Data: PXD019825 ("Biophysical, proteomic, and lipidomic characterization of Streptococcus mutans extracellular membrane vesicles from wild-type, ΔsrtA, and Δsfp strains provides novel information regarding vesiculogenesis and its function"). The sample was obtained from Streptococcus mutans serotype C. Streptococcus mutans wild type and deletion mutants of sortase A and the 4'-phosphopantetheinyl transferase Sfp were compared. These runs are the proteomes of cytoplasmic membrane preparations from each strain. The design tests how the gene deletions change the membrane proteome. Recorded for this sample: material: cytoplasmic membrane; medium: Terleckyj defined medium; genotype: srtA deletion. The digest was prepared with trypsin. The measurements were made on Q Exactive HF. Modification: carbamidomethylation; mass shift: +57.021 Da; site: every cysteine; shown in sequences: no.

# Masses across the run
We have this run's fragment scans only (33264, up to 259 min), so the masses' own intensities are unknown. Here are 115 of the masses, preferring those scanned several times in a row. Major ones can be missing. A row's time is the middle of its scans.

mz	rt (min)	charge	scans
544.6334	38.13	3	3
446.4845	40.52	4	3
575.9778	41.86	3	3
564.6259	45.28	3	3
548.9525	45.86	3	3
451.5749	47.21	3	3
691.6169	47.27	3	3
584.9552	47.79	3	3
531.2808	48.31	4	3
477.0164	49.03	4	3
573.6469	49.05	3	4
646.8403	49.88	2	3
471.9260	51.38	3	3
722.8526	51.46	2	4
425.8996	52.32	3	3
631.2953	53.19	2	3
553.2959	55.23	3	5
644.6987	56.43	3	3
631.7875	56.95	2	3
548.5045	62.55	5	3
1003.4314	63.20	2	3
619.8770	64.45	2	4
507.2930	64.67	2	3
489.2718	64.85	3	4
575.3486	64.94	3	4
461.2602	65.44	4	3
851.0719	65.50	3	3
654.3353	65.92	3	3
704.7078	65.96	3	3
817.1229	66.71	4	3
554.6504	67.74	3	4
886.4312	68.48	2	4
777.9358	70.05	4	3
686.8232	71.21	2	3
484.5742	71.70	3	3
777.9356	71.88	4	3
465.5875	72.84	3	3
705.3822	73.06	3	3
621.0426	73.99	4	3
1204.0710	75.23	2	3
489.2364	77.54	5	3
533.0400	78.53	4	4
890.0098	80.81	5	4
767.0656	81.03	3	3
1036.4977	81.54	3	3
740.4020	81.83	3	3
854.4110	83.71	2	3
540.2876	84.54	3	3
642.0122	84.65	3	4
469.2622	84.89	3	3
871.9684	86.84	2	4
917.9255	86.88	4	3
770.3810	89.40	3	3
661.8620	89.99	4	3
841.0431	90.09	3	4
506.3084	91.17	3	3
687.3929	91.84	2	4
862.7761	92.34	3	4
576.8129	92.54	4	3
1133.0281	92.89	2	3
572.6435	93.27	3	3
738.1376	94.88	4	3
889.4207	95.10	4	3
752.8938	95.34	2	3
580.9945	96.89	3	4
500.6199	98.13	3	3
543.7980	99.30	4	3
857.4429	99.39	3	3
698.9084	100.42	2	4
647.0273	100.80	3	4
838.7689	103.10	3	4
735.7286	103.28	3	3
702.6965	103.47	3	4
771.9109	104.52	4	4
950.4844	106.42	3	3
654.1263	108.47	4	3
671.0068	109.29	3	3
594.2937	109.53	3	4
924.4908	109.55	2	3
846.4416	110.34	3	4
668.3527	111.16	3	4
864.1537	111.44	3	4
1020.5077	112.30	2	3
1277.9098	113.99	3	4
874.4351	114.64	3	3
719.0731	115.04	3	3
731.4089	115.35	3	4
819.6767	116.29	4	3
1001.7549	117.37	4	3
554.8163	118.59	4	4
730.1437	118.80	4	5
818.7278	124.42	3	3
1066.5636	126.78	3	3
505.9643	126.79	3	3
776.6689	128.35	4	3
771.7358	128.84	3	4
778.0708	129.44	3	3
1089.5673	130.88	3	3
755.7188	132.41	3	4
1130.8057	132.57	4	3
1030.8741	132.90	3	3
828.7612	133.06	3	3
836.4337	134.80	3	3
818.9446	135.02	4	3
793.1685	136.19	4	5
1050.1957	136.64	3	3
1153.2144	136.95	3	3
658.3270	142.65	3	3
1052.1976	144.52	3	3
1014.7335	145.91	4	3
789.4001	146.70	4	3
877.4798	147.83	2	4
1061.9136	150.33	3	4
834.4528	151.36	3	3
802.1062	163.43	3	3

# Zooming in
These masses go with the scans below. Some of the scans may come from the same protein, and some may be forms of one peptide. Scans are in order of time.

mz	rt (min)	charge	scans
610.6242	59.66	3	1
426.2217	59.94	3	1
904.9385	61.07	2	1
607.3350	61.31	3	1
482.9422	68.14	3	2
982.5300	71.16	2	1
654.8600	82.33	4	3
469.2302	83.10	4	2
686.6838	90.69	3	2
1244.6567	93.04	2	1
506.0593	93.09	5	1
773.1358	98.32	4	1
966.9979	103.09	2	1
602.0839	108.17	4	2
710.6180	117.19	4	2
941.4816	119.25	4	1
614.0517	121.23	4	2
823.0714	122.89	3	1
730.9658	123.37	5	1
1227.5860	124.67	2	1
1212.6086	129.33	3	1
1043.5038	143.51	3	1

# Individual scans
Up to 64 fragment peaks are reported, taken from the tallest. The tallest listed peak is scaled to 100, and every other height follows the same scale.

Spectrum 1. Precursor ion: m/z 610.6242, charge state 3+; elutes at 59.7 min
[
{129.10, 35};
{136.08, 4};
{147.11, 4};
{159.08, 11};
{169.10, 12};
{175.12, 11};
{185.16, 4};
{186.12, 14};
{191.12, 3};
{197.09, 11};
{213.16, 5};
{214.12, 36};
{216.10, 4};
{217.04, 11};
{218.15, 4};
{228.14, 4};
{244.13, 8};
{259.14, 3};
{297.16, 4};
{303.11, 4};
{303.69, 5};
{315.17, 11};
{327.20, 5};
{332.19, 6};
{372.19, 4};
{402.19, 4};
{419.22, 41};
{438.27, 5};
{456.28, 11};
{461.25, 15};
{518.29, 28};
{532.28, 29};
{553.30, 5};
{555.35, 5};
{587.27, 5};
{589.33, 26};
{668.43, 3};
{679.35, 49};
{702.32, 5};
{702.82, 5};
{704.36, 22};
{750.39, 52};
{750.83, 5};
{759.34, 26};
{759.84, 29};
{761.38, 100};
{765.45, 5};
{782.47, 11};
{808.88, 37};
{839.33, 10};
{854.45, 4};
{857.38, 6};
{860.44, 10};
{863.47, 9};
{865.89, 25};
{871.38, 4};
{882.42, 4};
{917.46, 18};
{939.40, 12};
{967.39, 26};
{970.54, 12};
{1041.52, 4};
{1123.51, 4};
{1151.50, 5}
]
Fragment assignments: y1+ = 175.12, y4+ = 461.25, y5+ = 532.28, y6+ = 679.35, y7+ = 750.39, y8+ = 863.47, y12++ = 702.32, y13++ = 759.34, y14++ = 808.88, y15++ = 865.89, b2+ = 214.12, b7+ = 839.33, b8+ = 967.39, y2-NH3+ = 259.14, y13-NH3++ = 750.83, y15-NH3++ = 857.38, b2-NH3+ = 197.09, a2+ = 186.12, a8+ = 939.40, NT internal = 216.10, VNT-H2O internal = 297.16, VNT internal = 315.17, y12++ isotope = 702.82, y13++ isotope = 759.84
Leading candidate: VNVNTECQIAFANATR with a sodium ion in place of a proton (+21.982 Da) (unlocalised)
Assignment confidence: fairly high, 90%

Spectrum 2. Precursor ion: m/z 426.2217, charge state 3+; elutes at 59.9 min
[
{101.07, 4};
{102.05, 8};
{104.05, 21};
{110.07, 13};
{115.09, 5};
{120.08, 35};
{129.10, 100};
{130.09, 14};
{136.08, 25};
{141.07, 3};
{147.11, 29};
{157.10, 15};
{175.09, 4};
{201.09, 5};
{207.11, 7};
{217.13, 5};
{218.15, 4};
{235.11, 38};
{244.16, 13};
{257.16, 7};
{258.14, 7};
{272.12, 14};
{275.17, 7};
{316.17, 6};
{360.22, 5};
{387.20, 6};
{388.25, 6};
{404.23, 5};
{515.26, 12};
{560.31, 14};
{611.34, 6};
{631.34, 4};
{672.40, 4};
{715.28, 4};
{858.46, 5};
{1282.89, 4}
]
Fragment assignments: y1+ = 147.11, y2+ = 275.17, y3+ = 388.25, y6+ = 672.40, y8+ = 858.46, b2+ = 157.10, b3+ = 272.12, y1-NH3+ = 130.09, y2-H2O+ = 257.16, y2-NH3+ = 258.14, a2+ = 129.10, imm(Q) = 101.07, imm(E) = 102.05, imm(F) = 120.08
Leading candidate: GVDFGEGNLIQK
Assignment confidence: high, 99%

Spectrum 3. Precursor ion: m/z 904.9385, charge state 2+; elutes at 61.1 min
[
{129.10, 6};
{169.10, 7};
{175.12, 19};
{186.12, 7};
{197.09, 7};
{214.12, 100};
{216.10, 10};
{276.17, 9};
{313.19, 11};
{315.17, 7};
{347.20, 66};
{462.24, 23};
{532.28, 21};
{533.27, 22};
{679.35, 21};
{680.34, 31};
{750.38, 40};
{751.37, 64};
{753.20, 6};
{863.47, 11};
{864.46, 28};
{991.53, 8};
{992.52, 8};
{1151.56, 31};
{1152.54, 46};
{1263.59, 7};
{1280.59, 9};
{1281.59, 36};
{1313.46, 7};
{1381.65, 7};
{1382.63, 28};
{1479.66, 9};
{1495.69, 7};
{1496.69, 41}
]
Fragment assignments: y1+ = 175.12, y2+ = 276.17, y3+ = 347.20, y4+ = 462.24, y5+ = 533.27, y6+ = 680.34, y7+ = 751.37, y8+ = 864.46, y9+ = 992.52, y10+ = 1152.54, y11+ = 1281.59, y12+ = 1382.63, y13+ = 1496.69, b2+ = 214.12, b3+ = 313.19, y11-H2O+ = 1263.59, y13-NH3+ = 1479.66, b2-NH3+ = 197.09, a2+ = 186.12, NT internal = 216.10, VNT internal = 315.17
Leading candidate: VNVNTECQIAFAN(deam)ATR
Assignment confidence: high, 98%

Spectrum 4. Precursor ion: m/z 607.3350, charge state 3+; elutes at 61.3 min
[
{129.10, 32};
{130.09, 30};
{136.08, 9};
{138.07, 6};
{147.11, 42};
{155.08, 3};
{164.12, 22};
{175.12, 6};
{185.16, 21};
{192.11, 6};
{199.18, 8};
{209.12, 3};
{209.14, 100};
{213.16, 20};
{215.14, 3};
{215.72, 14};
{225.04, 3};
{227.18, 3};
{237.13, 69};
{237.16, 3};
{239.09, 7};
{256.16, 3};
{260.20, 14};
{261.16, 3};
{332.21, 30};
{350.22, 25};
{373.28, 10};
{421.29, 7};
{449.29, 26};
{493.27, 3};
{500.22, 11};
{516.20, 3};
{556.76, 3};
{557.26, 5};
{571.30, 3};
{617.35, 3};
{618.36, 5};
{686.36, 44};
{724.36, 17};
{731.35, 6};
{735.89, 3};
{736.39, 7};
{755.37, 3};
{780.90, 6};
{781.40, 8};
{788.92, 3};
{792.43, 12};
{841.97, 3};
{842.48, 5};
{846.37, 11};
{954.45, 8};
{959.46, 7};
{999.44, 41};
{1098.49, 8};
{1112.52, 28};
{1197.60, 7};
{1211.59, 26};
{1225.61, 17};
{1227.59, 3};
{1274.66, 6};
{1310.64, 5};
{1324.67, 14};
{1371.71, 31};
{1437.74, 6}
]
Fragment assignments: y1+ = 147.11, y2+ = 260.20, y3+ = 373.28, y5+ = 617.35, y11+ = 1274.66, y12+ = 1371.71, y12++ = 686.36, y13++ = 735.89, y14++ = 792.43, y15++ = 841.97, b2+ = 237.13, b3+ = 350.22, b4+ = 449.29, b13++ = 724.36, b14++ = 780.90, y1-H2O+ = 129.10, y1-NH3+ = 130.09, b3-H2O+ = 332.21, a2+ = 209.14, a4+ = 421.29, PG internal = 155.08, VL-CO internal = 185.16, LI-CO internal = 199.18, VL internal = 213.16, LT internal = 215.14, LI internal = 227.18, DRDE internal = 516.20, b14++ isotope = 781.40
Leading candidate: HVLVPGLTDRDEDLIK
Assignment confidence: high, 99%

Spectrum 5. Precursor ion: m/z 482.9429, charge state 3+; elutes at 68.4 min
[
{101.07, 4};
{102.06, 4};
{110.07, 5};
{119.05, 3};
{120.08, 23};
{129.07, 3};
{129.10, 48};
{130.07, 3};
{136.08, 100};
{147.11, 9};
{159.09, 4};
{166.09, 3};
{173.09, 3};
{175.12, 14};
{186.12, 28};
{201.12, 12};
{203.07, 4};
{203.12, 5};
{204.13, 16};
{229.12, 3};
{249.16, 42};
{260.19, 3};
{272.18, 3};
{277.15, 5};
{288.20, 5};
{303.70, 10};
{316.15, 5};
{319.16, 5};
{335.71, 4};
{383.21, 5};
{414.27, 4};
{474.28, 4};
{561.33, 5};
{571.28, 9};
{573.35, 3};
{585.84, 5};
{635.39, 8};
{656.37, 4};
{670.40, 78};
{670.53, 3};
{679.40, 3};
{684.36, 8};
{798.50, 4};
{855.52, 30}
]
Fragment assignments: y1+ = 175.12, y2+ = 288.20, y3+ = 474.28, y4+ = 573.35, y5+ = 670.40, y5++ = 335.71, y6+ = 798.50, y7+ = 855.52, y10++ = 585.84, b2+ = 277.15, a2+ = 249.16, GK internal = 186.12, LS internal = 201.12, SD internal = 203.07, DI internal = 229.12, LSD internal = 316.15, PVW internal = 383.21, imm(Y) = 136.08, imm(W) = 159.09
Leading candidate: YLSDIGKPVWIR
Assignment confidence: high, 99%

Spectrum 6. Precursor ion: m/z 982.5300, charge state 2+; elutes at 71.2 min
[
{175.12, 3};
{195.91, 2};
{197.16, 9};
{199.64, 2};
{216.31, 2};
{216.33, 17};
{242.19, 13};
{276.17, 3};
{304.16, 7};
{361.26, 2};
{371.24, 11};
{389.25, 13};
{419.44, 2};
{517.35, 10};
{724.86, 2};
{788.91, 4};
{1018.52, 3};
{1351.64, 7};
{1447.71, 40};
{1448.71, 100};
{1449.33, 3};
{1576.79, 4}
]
Fragment assignments: y1+ = 175.12, y2+ = 304.16, y13+ = 1447.71, b2+ = 276.17, b3+ = 389.25, b4+ = 517.35, b3-H2O+ = 371.24, a3+ = 361.26
Leading candidate: KFLKPGFEAITEAVEER
Assignment confidence: fairly high, 90%

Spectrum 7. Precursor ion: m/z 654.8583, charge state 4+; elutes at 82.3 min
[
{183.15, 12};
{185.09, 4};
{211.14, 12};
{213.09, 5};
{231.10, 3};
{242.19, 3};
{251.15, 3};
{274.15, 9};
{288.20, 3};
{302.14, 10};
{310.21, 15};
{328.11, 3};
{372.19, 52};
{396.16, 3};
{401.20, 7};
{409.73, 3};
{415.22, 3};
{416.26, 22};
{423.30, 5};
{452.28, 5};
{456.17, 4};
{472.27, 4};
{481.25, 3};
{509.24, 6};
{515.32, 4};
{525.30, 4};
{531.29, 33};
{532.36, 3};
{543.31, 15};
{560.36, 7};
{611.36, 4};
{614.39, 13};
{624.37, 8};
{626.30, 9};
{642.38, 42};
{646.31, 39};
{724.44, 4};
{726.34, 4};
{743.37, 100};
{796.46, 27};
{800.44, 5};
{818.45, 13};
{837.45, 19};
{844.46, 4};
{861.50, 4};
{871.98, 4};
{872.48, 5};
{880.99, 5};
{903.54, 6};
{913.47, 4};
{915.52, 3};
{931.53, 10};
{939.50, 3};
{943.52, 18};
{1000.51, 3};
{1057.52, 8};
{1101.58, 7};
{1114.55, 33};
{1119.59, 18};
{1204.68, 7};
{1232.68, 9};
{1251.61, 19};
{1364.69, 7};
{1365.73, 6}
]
Fragment assignments: y2+ = 288.20, y3+ = 416.26, y4+ = 531.29, y5+ = 646.31, y6+ = 743.37, y6++ = 372.19, y8+ = 913.47, y9+ = 1000.51, y10+ = 1057.52, y11+ = 1114.55, y12+ = 1251.61, y12++ = 626.30, y13+ = 1364.69, y16++ = 837.45, y18++ = 939.50, b2+ = 242.19, b4+ = 472.27, b5+ = 543.31, b6+ = 642.38, b8+ = 796.46, b9+ = 943.52, b18++ = 880.99, y6-NH3+ = 726.34, b5-H2O+ = 525.30, b6-H2O+ = 624.37, b16-NH3++ = 800.44, b18-H2O++ = 871.98, b18-NH3++ = 872.48, a6+ = 614.39, a9+ = 915.52, PI-CO internal = 183.15, PD-CO internal = 185.09, PI internal = 211.14, PD internal = 213.09, TE internal = 231.10, LH internal = 251.15, PIV internal = 310.21, PDD internal = 328.11, TEAV internal = 401.20, LTEA internal = 415.22, PIVL internal = 423.30, PDDQ internal = 456.17, PIVLH internal = 560.36, PGFPIV internal = 611.36
Leading candidate: KLTEAVPGFPIVLHGGSGIPDDQIR
Assignment confidence: high, 99%

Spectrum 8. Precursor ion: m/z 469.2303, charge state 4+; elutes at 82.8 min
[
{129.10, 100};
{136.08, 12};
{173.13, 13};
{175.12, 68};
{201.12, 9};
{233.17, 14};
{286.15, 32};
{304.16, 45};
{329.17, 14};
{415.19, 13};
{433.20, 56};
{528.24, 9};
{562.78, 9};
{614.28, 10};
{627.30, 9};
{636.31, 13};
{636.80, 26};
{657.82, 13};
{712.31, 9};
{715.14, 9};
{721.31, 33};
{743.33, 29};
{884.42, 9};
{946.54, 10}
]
Fragment assignments: y1+ = 175.12, y2+ = 304.16, y3+ = 433.20, y9++ = 528.24, y13++ = 743.33, y2-H2O+ = 286.15, y3-H2O+ = 415.19, b11-H2O++ = 627.30, a2+ = 233.17
Leading candidate: FLKPGFEAITEAVEER plus a calcium ion in place of two protons (+37.947 Da), site not determined
Assignment confidence: low, 40%

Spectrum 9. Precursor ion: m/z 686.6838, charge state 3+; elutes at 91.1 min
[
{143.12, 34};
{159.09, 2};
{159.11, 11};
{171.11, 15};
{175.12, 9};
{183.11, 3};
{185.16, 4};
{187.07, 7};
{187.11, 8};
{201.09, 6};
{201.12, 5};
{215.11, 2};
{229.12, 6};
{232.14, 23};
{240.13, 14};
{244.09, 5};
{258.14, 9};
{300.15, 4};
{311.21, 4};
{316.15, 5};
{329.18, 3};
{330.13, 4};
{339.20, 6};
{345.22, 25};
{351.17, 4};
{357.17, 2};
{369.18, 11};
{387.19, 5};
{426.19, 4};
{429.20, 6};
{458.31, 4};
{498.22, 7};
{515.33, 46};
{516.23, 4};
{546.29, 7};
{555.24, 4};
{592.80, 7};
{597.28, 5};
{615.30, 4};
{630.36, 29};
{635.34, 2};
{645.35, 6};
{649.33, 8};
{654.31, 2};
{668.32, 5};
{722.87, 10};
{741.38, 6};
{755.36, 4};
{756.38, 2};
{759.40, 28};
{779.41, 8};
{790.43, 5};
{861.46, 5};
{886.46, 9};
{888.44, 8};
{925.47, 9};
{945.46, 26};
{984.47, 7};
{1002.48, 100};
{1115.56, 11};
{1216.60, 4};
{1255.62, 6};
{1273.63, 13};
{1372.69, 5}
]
Fragment assignments: y1+ = 175.12, y2+ = 232.14, y3+ = 345.22, y4+ = 458.31, y5+ = 515.33, y6+ = 630.36, y7+ = 759.40, y8+ = 888.44, y9+ = 945.46, y10+ = 1002.48, y11+ = 1115.56, y12+ = 1216.60, y13+ = 1273.63, y14+ = 1372.69, b2+ = 171.11, b3+ = 258.14, y2-NH3+ = 215.11, y7-H2O+ = 741.38, y10-H2O+ = 984.47, y13-H2O+ = 1255.62, b3-H2O+ = 240.13, b4-H2O+ = 339.20, b7-H2O+ = 668.32, b10-H2O+ = 925.47, a2+ = 143.12, SV-CO internal = 159.11, IS-H2O internal = 183.11, GE internal = 187.07, SV internal = 187.11, EA internal = 201.09, IS internal = 201.12, VE internal = 229.12, GGE internal = 244.09, VEA internal = 300.15, SVE internal = 316.15, GTIG internal = 329.18, EAE internal = 330.13, AEVG internal = 357.17, SVEA internal = 387.19
Leading candidate: GISVEAEVGTIGGEEDGIIGR
Assignment confidence: fairly high, 95%

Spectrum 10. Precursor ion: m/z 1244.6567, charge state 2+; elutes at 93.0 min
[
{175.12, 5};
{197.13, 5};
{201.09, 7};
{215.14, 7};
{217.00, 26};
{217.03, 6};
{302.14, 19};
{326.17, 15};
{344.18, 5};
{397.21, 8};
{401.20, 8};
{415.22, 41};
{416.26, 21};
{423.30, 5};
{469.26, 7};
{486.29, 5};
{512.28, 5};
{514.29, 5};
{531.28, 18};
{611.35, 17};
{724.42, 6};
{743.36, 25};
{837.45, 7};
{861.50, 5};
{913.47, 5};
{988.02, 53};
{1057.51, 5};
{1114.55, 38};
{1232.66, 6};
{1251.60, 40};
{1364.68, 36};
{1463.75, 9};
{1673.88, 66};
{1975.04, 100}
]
Relative to scan 7, this peptide measures about 128.11 Da lighter. The peaks in common include scan 7's y4+, y6+, y8+, y10+, y11+, y12+, y13+ and y16++. Shifted by that mass: scan 7's b5+ to 415.22 (b4+ here).
Fragment assignments: y1+ = 175.12, y3+ = 416.26, y4+ = 531.28, y6+ = 743.36, y8+ = 913.47, y10+ = 1057.51, y11+ = 1114.55, y12+ = 1251.60, y13+ = 1364.68, y14+ = 1463.75, y16+ = 1673.88, y16++ = 837.45, y19+ = 1975.04, y19++ = 988.02, b2+ = 215.14, b3+ = 344.18, b4+ = 415.22, b5+ = 514.29, b2-H2O+ = 197.13, b3-H2O+ = 326.17, b4-H2O+ = 397.21, a5+ = 486.29, EA internal = 201.09, TEA internal = 302.14, TEAV internal = 401.20, PGFPIV internal = 611.35
Leading candidate: LTEAVPGFPIVLHGGSGIPDDQIR
Assignment confidence: fairly high, 90%

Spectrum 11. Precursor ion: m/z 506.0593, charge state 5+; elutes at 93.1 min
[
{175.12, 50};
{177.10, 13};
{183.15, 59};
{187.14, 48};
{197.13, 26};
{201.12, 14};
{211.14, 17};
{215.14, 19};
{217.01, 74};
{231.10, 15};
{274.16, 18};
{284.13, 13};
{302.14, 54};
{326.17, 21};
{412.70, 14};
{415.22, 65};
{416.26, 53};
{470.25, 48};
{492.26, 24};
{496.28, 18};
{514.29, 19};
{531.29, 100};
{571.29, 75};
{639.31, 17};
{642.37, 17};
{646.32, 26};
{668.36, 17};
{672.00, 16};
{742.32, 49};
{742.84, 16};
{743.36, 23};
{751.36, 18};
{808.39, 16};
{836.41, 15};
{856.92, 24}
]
Fragment assignments: no ion series assigned
Leading candidate: no confident match

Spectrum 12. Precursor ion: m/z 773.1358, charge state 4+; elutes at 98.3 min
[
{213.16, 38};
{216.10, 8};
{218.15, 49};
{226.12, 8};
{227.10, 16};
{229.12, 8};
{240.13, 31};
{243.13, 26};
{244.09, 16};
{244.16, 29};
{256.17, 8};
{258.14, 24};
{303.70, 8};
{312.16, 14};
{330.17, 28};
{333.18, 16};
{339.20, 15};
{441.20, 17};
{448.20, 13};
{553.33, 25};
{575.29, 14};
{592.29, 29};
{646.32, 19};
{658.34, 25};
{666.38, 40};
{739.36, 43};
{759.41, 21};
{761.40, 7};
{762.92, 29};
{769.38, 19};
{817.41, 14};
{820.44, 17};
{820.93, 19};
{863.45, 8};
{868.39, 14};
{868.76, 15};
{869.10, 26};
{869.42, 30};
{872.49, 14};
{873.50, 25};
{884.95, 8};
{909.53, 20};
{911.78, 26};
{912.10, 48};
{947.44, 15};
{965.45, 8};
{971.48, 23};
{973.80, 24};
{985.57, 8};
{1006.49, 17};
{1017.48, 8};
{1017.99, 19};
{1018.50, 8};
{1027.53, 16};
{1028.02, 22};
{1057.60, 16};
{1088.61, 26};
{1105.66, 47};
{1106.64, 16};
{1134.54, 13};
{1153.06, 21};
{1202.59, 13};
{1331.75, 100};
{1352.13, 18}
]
Fragment assignments: y2+ = 218.15, y3+ = 333.18, y4+ = 448.20, y6+ = 658.34, y15++ = 762.92, y16++ = 820.44, y17++ = 884.95, y20++ = 1017.48, y23++ = 1153.06, y24++ = 1202.59, y26+++ = 868.76, y27+++ = 911.78, y29+++ = 973.80, b3+ = 258.14, b3-H2O+ = 240.13, b4-H2O+ = 339.20, PIDD internal = 441.20, y16++ isotope = 820.93, y26+++ isotope = 869.10, y20++ isotope = 1017.99
Leading candidate: GISVEAEVGTIGGEEDGIIGRGELAPIDDAK + a sodium ion in place of a proton (+21.982 Da) (site open)
Assignment confidence: low, 40%

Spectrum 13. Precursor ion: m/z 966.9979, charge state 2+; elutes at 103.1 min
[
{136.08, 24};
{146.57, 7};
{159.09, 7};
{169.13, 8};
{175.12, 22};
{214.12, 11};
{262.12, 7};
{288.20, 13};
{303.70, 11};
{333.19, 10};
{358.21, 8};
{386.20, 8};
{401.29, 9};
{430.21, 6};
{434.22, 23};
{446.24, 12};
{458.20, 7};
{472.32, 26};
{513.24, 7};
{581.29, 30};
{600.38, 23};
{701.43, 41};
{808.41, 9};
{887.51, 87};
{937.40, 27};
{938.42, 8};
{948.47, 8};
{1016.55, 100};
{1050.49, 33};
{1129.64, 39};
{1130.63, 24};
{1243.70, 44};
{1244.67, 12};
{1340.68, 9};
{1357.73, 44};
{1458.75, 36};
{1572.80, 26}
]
Fragment assignments: y1+ = 175.12, y2+ = 288.20, y3+ = 401.29, y4+ = 472.32, y5+ = 600.38, y6+ = 701.43, y7+ = 887.51, y8+ = 1016.55, y9+ = 1129.64, y10+ = 1243.70, y11+ = 1357.73, y12+ = 1458.75, y13+ = 1572.80, b3+ = 214.12, y11-NH3+ = 1340.68, b5-NH3+ = 458.20, FN internal = 262.12, imm(W) = 159.09
Leading candidate: VGGFNTNNLEWTQAILR
Assignment confidence: high, 99%

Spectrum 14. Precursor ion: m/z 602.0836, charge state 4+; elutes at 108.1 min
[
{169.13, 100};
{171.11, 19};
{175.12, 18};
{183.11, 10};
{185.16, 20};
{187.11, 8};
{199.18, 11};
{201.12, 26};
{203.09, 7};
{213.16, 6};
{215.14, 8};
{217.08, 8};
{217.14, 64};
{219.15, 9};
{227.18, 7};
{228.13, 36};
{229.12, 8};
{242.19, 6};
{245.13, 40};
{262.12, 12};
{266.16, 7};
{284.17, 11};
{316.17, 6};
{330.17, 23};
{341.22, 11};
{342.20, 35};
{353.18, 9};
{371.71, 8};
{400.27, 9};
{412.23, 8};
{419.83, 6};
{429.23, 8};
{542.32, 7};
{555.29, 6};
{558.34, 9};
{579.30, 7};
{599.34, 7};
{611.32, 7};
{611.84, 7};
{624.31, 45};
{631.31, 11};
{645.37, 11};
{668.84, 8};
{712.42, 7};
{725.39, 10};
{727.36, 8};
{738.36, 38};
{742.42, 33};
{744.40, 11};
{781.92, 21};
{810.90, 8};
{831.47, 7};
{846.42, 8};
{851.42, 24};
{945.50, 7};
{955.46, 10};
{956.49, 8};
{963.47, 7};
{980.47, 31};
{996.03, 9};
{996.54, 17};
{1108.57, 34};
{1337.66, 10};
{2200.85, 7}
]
Fragment assignments: y2+ = 284.17, y3+ = 412.23, y5+ = 624.31, y6+ = 738.36, y7+ = 851.42, y8+ = 980.47, y9+ = 1108.57, y10++ = 611.32, y11++ = 668.84, y12++ = 725.39, y13++ = 781.92, y14++ = 831.47, y16++ = 945.50, y17++ = 996.03, b2+ = 245.13, b3+ = 316.17, b6+ = 631.31, b7+ = 744.40, y8-NH3+ = 963.47, a2+ = 217.14, LLD internal = 342.20, VTDL internal = 429.23, y17++ isotope = 996.54
Leading candidate: LMAVTDLVLLDIKEINPDQHK
Assignment confidence: high, 99%

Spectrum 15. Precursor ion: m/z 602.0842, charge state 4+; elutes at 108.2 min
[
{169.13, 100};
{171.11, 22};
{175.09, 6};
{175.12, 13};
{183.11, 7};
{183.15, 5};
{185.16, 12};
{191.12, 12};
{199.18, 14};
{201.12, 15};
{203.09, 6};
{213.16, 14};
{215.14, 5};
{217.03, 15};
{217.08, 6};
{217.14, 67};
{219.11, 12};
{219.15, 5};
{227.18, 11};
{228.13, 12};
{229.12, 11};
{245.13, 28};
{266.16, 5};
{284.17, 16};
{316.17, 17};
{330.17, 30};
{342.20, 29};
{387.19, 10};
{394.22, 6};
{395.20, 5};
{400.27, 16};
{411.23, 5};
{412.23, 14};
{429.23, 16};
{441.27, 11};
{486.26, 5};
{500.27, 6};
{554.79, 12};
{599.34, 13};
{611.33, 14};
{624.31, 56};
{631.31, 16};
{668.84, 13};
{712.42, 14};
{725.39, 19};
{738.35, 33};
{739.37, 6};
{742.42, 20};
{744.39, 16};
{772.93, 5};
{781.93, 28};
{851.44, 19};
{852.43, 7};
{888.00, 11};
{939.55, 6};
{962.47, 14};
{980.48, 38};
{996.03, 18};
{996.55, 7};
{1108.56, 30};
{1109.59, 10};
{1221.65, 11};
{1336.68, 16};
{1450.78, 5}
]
The same precursor as scan 14 and at about the same time. Shared peaks include that scan's y7+, y8+, y9+, y10++, y11++, y12++, y13++ and y17++.
Fragment assignments: y2+ = 284.17, y3+ = 412.23, y5+ = 624.31, y6+ = 738.35, y7+ = 851.44, y8+ = 980.48, y9+ = 1108.56, y9++ = 554.79, y10+ = 1221.65, y10++ = 611.33, y11+ = 1336.68, y11++ = 668.84, y12++ = 725.39, y13++ = 781.93, y15++ = 888.00, y17++ = 996.03, b2+ = 245.13, b3+ = 316.17, b6+ = 631.31, b7+ = 744.39, y2-H2O+ = 266.16, y3-H2O+ = 394.22, y3-NH3+ = 395.20, y8-H2O+ = 962.47, y13-H2O++ = 772.93, a2+ = 217.14, AV internal = 171.11, MA-CO internal = 175.09, VT-H2O internal = 183.11, LV-CO internal = 185.16, LL-CO internal = 199.18, VT internal = 201.12, MA internal = 203.09, LV internal = 213.16, TD internal = 217.08, LL internal = 227.18, IN internal = 228.13, DL internal = 229.12, TDL internal = 330.17, LLD internal = 342.20, AVTD internal = 387.19, VTDL internal = 429.23, DLVL internal = 441.27, DIKE internal = 486.26
Leading candidate: LMAVTDLVLLDIKEINPDQHK
Assignment confidence: high, 99%

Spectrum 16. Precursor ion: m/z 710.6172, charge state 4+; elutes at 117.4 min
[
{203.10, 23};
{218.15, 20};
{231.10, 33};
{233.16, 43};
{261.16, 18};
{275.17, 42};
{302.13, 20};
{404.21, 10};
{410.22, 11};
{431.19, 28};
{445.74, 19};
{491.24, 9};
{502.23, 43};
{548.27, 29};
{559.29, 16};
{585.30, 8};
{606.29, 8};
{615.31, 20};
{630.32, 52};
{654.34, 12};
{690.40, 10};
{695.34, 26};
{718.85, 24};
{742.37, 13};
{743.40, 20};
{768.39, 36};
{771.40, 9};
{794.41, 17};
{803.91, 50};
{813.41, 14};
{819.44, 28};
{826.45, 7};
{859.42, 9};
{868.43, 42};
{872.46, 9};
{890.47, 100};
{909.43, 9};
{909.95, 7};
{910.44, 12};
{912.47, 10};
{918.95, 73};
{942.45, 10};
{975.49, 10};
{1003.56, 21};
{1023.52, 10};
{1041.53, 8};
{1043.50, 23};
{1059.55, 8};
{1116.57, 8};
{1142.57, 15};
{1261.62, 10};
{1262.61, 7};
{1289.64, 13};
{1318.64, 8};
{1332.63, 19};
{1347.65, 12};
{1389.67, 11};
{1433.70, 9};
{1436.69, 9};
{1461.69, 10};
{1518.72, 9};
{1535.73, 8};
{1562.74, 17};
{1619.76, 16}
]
Fragment assignments: y2+ = 218.15, y3+ = 275.17, y4+ = 404.21, y5+ = 491.24, y6+ = 548.27, y7+ = 695.34, y8+ = 794.41, y9+ = 909.43, y12++ = 654.34, y13+ = 1436.69, y13++ = 718.85, y14++ = 768.39, y15++ = 803.91, y16++ = 868.43, y17++ = 918.95, y18++ = 975.49, b2+ = 261.16, b6+ = 690.40, b7+ = 819.44, b7++ = 410.22, b8+ = 890.47, b8++ = 445.74, b9+ = 1003.56, b18++ = 1023.52, y12-H2O+ = 1289.64, y16-H2O++ = 859.42, y17-H2O++ = 909.95, y17-NH3++ = 910.44, b8-H2O+ = 872.46, a2+ = 233.16, TE-CO internal = 203.10, TE internal = 231.10, TEA internal = 302.13, PGFE internal = 431.19, PGFEA internal = 502.23, PGFEAI internal = 615.31
Leading candidate: FLKPGFEAITEAVEERIDVFGSEGKA
Assignment confidence: high, 99%

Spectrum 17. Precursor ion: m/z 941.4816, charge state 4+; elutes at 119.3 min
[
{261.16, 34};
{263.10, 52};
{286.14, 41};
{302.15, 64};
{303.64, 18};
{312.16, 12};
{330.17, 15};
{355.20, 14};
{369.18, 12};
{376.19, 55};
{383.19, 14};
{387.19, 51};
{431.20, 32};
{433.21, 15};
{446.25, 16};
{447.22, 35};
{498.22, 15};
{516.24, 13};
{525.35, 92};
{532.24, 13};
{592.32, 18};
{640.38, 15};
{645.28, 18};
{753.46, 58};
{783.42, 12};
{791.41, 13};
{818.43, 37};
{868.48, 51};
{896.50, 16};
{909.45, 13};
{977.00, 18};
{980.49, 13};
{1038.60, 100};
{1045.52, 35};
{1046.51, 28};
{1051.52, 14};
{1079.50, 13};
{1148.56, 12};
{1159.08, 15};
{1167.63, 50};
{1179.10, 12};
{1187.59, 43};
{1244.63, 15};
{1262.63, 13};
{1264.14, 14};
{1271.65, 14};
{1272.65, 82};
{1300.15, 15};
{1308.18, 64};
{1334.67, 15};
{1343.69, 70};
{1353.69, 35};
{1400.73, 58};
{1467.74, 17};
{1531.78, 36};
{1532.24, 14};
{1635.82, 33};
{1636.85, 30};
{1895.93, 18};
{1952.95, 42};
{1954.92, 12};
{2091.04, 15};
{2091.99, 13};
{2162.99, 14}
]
Fragment assignments: y4+ = 525.35, y5+ = 640.38, y6+ = 753.46, y7+ = 868.48, y9+ = 1038.60, y10+ = 1167.63, y11+ = 1353.69, y12+ = 1467.74, y14+ = 1635.82, y14++ = 818.43, y16+ = 1895.93, y17+ = 1952.95, y17++ = 977.00, y18++ = 1045.52, y20++ = 1159.08, y21++ = 1187.59, y23++ = 1272.65, y24++ = 1308.18, y25++ = 1343.69, b3+ = 302.15, b4+ = 431.20, b5+ = 532.24, b11+ = 1148.56, y21-NH3++ = 1179.10, y23-NH3++ = 1264.14, y25-H2O++ = 1334.67, FL internal = 261.16, DF internal = 263.10, GID internal = 286.14, VET-H2O internal = 312.16, VET internal = 330.17, IDF internal = 376.19, VETG internal = 387.19, DFLA internal = 447.22
Leading candidate: AMVETGIDFLAAGIGNIHGPYPANWEGLDLDHLKK
Assignment confidence: high, 99%

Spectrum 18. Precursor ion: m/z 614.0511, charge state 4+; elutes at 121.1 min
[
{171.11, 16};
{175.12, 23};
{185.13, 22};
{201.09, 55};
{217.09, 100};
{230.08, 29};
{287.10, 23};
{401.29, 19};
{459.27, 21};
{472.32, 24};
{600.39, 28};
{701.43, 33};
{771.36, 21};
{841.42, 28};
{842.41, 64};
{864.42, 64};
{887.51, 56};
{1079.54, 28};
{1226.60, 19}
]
Relative to scan 13, the neutral mass is about 520.19 Da heavier. Recurring here: that scan's y1+, y3+, y4+, y5+, y6+ and y7+.
Fragment assignments: y1+ = 175.12, y3+ = 401.29, y4+ = 472.32, y5+ = 600.39, y6+ = 701.43, y7+ = 887.51, b2+ = 230.08, b3+ = 287.10
Leading candidate: DNGYAVGGFNTNNLEWTQAILR
Assignment confidence: fairly high, 90%

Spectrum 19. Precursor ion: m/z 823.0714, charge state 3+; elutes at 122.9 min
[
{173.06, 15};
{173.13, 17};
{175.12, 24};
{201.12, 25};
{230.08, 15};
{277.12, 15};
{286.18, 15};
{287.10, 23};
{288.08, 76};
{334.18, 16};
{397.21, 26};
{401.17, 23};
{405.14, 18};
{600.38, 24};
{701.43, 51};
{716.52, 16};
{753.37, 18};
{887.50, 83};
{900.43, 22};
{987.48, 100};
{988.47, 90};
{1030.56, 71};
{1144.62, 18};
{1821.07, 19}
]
Fragment assignments: y1+ = 175.12, y8+ = 1030.56, b2+ = 230.08, b3+ = 287.10
Leading candidate: DNGYAVGGFNTNNLEWSQVILR
Assignment confidence: low, 60%

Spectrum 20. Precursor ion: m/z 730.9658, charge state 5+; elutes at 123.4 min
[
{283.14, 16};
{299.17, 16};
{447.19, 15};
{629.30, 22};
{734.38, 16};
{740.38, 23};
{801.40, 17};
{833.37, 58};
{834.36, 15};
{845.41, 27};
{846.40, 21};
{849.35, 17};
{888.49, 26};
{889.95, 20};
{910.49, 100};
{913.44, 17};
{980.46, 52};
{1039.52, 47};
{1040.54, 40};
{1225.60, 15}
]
Fragment assignments: y6+ = 740.38, y8+ = 910.49, b4+ = 447.19, b8+ = 833.37, b9+ = 980.46, AGIG internal = 299.17
Leading candidate: AM(ox)VETGIDFLAAGIGNIHGPYPANWEGLDLDHLK
Assignment confidence: low, 60%

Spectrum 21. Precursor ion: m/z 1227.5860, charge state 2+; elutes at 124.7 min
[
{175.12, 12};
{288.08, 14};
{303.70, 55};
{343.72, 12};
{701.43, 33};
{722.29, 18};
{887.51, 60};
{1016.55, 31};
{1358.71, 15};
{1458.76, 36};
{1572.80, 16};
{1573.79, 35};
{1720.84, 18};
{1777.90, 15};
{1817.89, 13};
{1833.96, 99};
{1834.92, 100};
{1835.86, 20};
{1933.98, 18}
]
Fragment assignments: y1+ = 175.12, y6+ = 701.43, y7+ = 887.51, y8+ = 1016.55, y12+ = 1458.76, y13+ = 1573.79, y15+ = 1777.90, y16+ = 1834.92, y17+ = 1933.98, y16-NH3+ = 1817.89
Leading candidate: DNGYAVGGFN(deam)TNNLEWTQAILR
Assignment confidence: low, 40%
Next best: DNGYAVGGFNTN(deam)NLEWTQAILR - very low, 30%; DNGYAVGGFNTNN(deam)LEWTQAILR - very low, 20%
The site of the modification is ambiguous.

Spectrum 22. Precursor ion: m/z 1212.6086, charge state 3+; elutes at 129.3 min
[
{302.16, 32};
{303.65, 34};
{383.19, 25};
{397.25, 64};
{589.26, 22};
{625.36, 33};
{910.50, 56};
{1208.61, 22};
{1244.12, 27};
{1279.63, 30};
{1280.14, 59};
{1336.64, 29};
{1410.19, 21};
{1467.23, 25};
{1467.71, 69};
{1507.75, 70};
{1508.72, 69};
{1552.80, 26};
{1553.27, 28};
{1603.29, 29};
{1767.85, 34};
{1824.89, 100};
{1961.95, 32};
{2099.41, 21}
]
Fragment assignments: y3+ = 397.25, y5+ = 625.36, y8+ = 910.50, y13+ = 1507.75, y15+ = 1767.85, y16+ = 1824.89, y17+ = 1961.95, y22++ = 1208.61, y23++ = 1244.12, y24++ = 1279.63, y27++ = 1467.23, b3+ = 302.16, b6+ = 589.26, b30-H2O++ = 1553.27, y24++ isotope = 1280.14
Leading candidate: AMVETGIDFLAAGIGNIHGPYPANWEGLDLDHLK as its M+1 isotope
Assignment confidence: fairly high, 85%

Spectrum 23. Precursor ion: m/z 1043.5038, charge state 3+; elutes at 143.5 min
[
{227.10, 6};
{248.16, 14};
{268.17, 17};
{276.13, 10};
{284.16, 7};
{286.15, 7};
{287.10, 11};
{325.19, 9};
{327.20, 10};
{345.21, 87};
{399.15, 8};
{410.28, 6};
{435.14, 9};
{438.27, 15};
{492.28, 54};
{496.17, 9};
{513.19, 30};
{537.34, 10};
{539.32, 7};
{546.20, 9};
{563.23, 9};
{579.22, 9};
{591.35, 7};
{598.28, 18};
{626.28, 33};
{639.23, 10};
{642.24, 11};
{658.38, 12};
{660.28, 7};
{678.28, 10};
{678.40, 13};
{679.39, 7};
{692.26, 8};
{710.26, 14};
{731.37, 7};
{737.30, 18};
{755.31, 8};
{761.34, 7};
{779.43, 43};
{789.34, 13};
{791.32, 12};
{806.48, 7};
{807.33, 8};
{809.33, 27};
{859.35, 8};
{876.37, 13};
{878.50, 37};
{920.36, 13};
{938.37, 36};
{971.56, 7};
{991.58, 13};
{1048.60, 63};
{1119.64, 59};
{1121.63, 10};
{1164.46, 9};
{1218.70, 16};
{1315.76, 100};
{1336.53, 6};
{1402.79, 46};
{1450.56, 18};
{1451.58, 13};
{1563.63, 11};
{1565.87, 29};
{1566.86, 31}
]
Fragment assignments: no ion series assigned
Leading candidate: no peptide assigned

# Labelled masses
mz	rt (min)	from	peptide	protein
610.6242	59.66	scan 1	VNVNTECQIAFANATR with a sodium ion in place of a proton (+21.982 Da); the site is not settled	fbaA
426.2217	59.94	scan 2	GVDFGEGNLIQK	ecfT
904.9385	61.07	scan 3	VNVNTECQIAFAN(deam)ATR	fbaA
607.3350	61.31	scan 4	HVLVPGLTDRDEDLIK	act
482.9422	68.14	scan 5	YLSDIGKPVWIR	act
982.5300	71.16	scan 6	KFLKPGFEAITEAVEER	fbaA
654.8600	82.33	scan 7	KLTEAVPGFPIVLHGGSGIPDDQIR	fbaA
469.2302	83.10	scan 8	FLKPGFEAITEAVEER plus a calcium ion in place of two protons (+37.947 Da), site not determined (only a guess)	fbaA, if the peptide is right
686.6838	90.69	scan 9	GISVEAEVGTIGGEEDGIIGR	fbaA
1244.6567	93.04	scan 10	LTEAVPGFPIVLHGGSGIPDDQIR	fbaA
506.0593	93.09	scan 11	unassigned	-
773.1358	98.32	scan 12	GISVEAEVGTIGGEEDGIIGRGELAPIDDAK plus a sodium ion in place of a proton (+21.982 Da), site not determined (only a guess)	fbaA, if the peptide is right
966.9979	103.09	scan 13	VGGFNTNNLEWTQAILR	fbaA
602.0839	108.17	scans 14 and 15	LMAVTDLVLLDIKEINPDQHK	act
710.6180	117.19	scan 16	FLKPGFEAITEAVEERIDVFGSEGKA	fbaA
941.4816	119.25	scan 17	AMVETGIDFLAAGIGNIHGPYPANWEGLDLDHLKK	fbaA
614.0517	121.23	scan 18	DNGYAVGGFNTNNLEWTQAILR	fbaA
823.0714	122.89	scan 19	DNGYAVGGFNTNNLEWSQVILR (uncertain)	a variant or close relative of fbaA, if the peptide is right
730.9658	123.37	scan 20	AM(ox)VETGIDFLAAGIGNIHGPYPANWEGLDLDHLK (uncertain)	fbaA, if the peptide is right
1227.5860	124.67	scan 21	DNGYAVGGFN(deam)TNNLEWTQAILR (site uncertain)	fbaA
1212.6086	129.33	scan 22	AMVETGIDFLAAGIGNIHGPYPANWEGLDLDHLK as its M+1 isotope	fbaA
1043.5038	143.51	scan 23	unassigned	-

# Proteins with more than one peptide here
- Scans 1, 3, 6, 7, 9, 10, 13, 16, 17, 18, 21 and 22: 10 peptides of Fructose-bisphosphate aldolase (fbaA, Q8DWG0). These scans cover residues 15-36, 130-150, 161-219, 229-244 and 267-293 of its 293 residues. Scans 8, 12, 19 and 20 may belong here too.
- Scans 4, 5, 14 and 15: 3 peptides of Pyruvate formate-lyase-activating enzyme (act, O68575). These scans cover residues 132-152 and 168-195 of its 263 residues.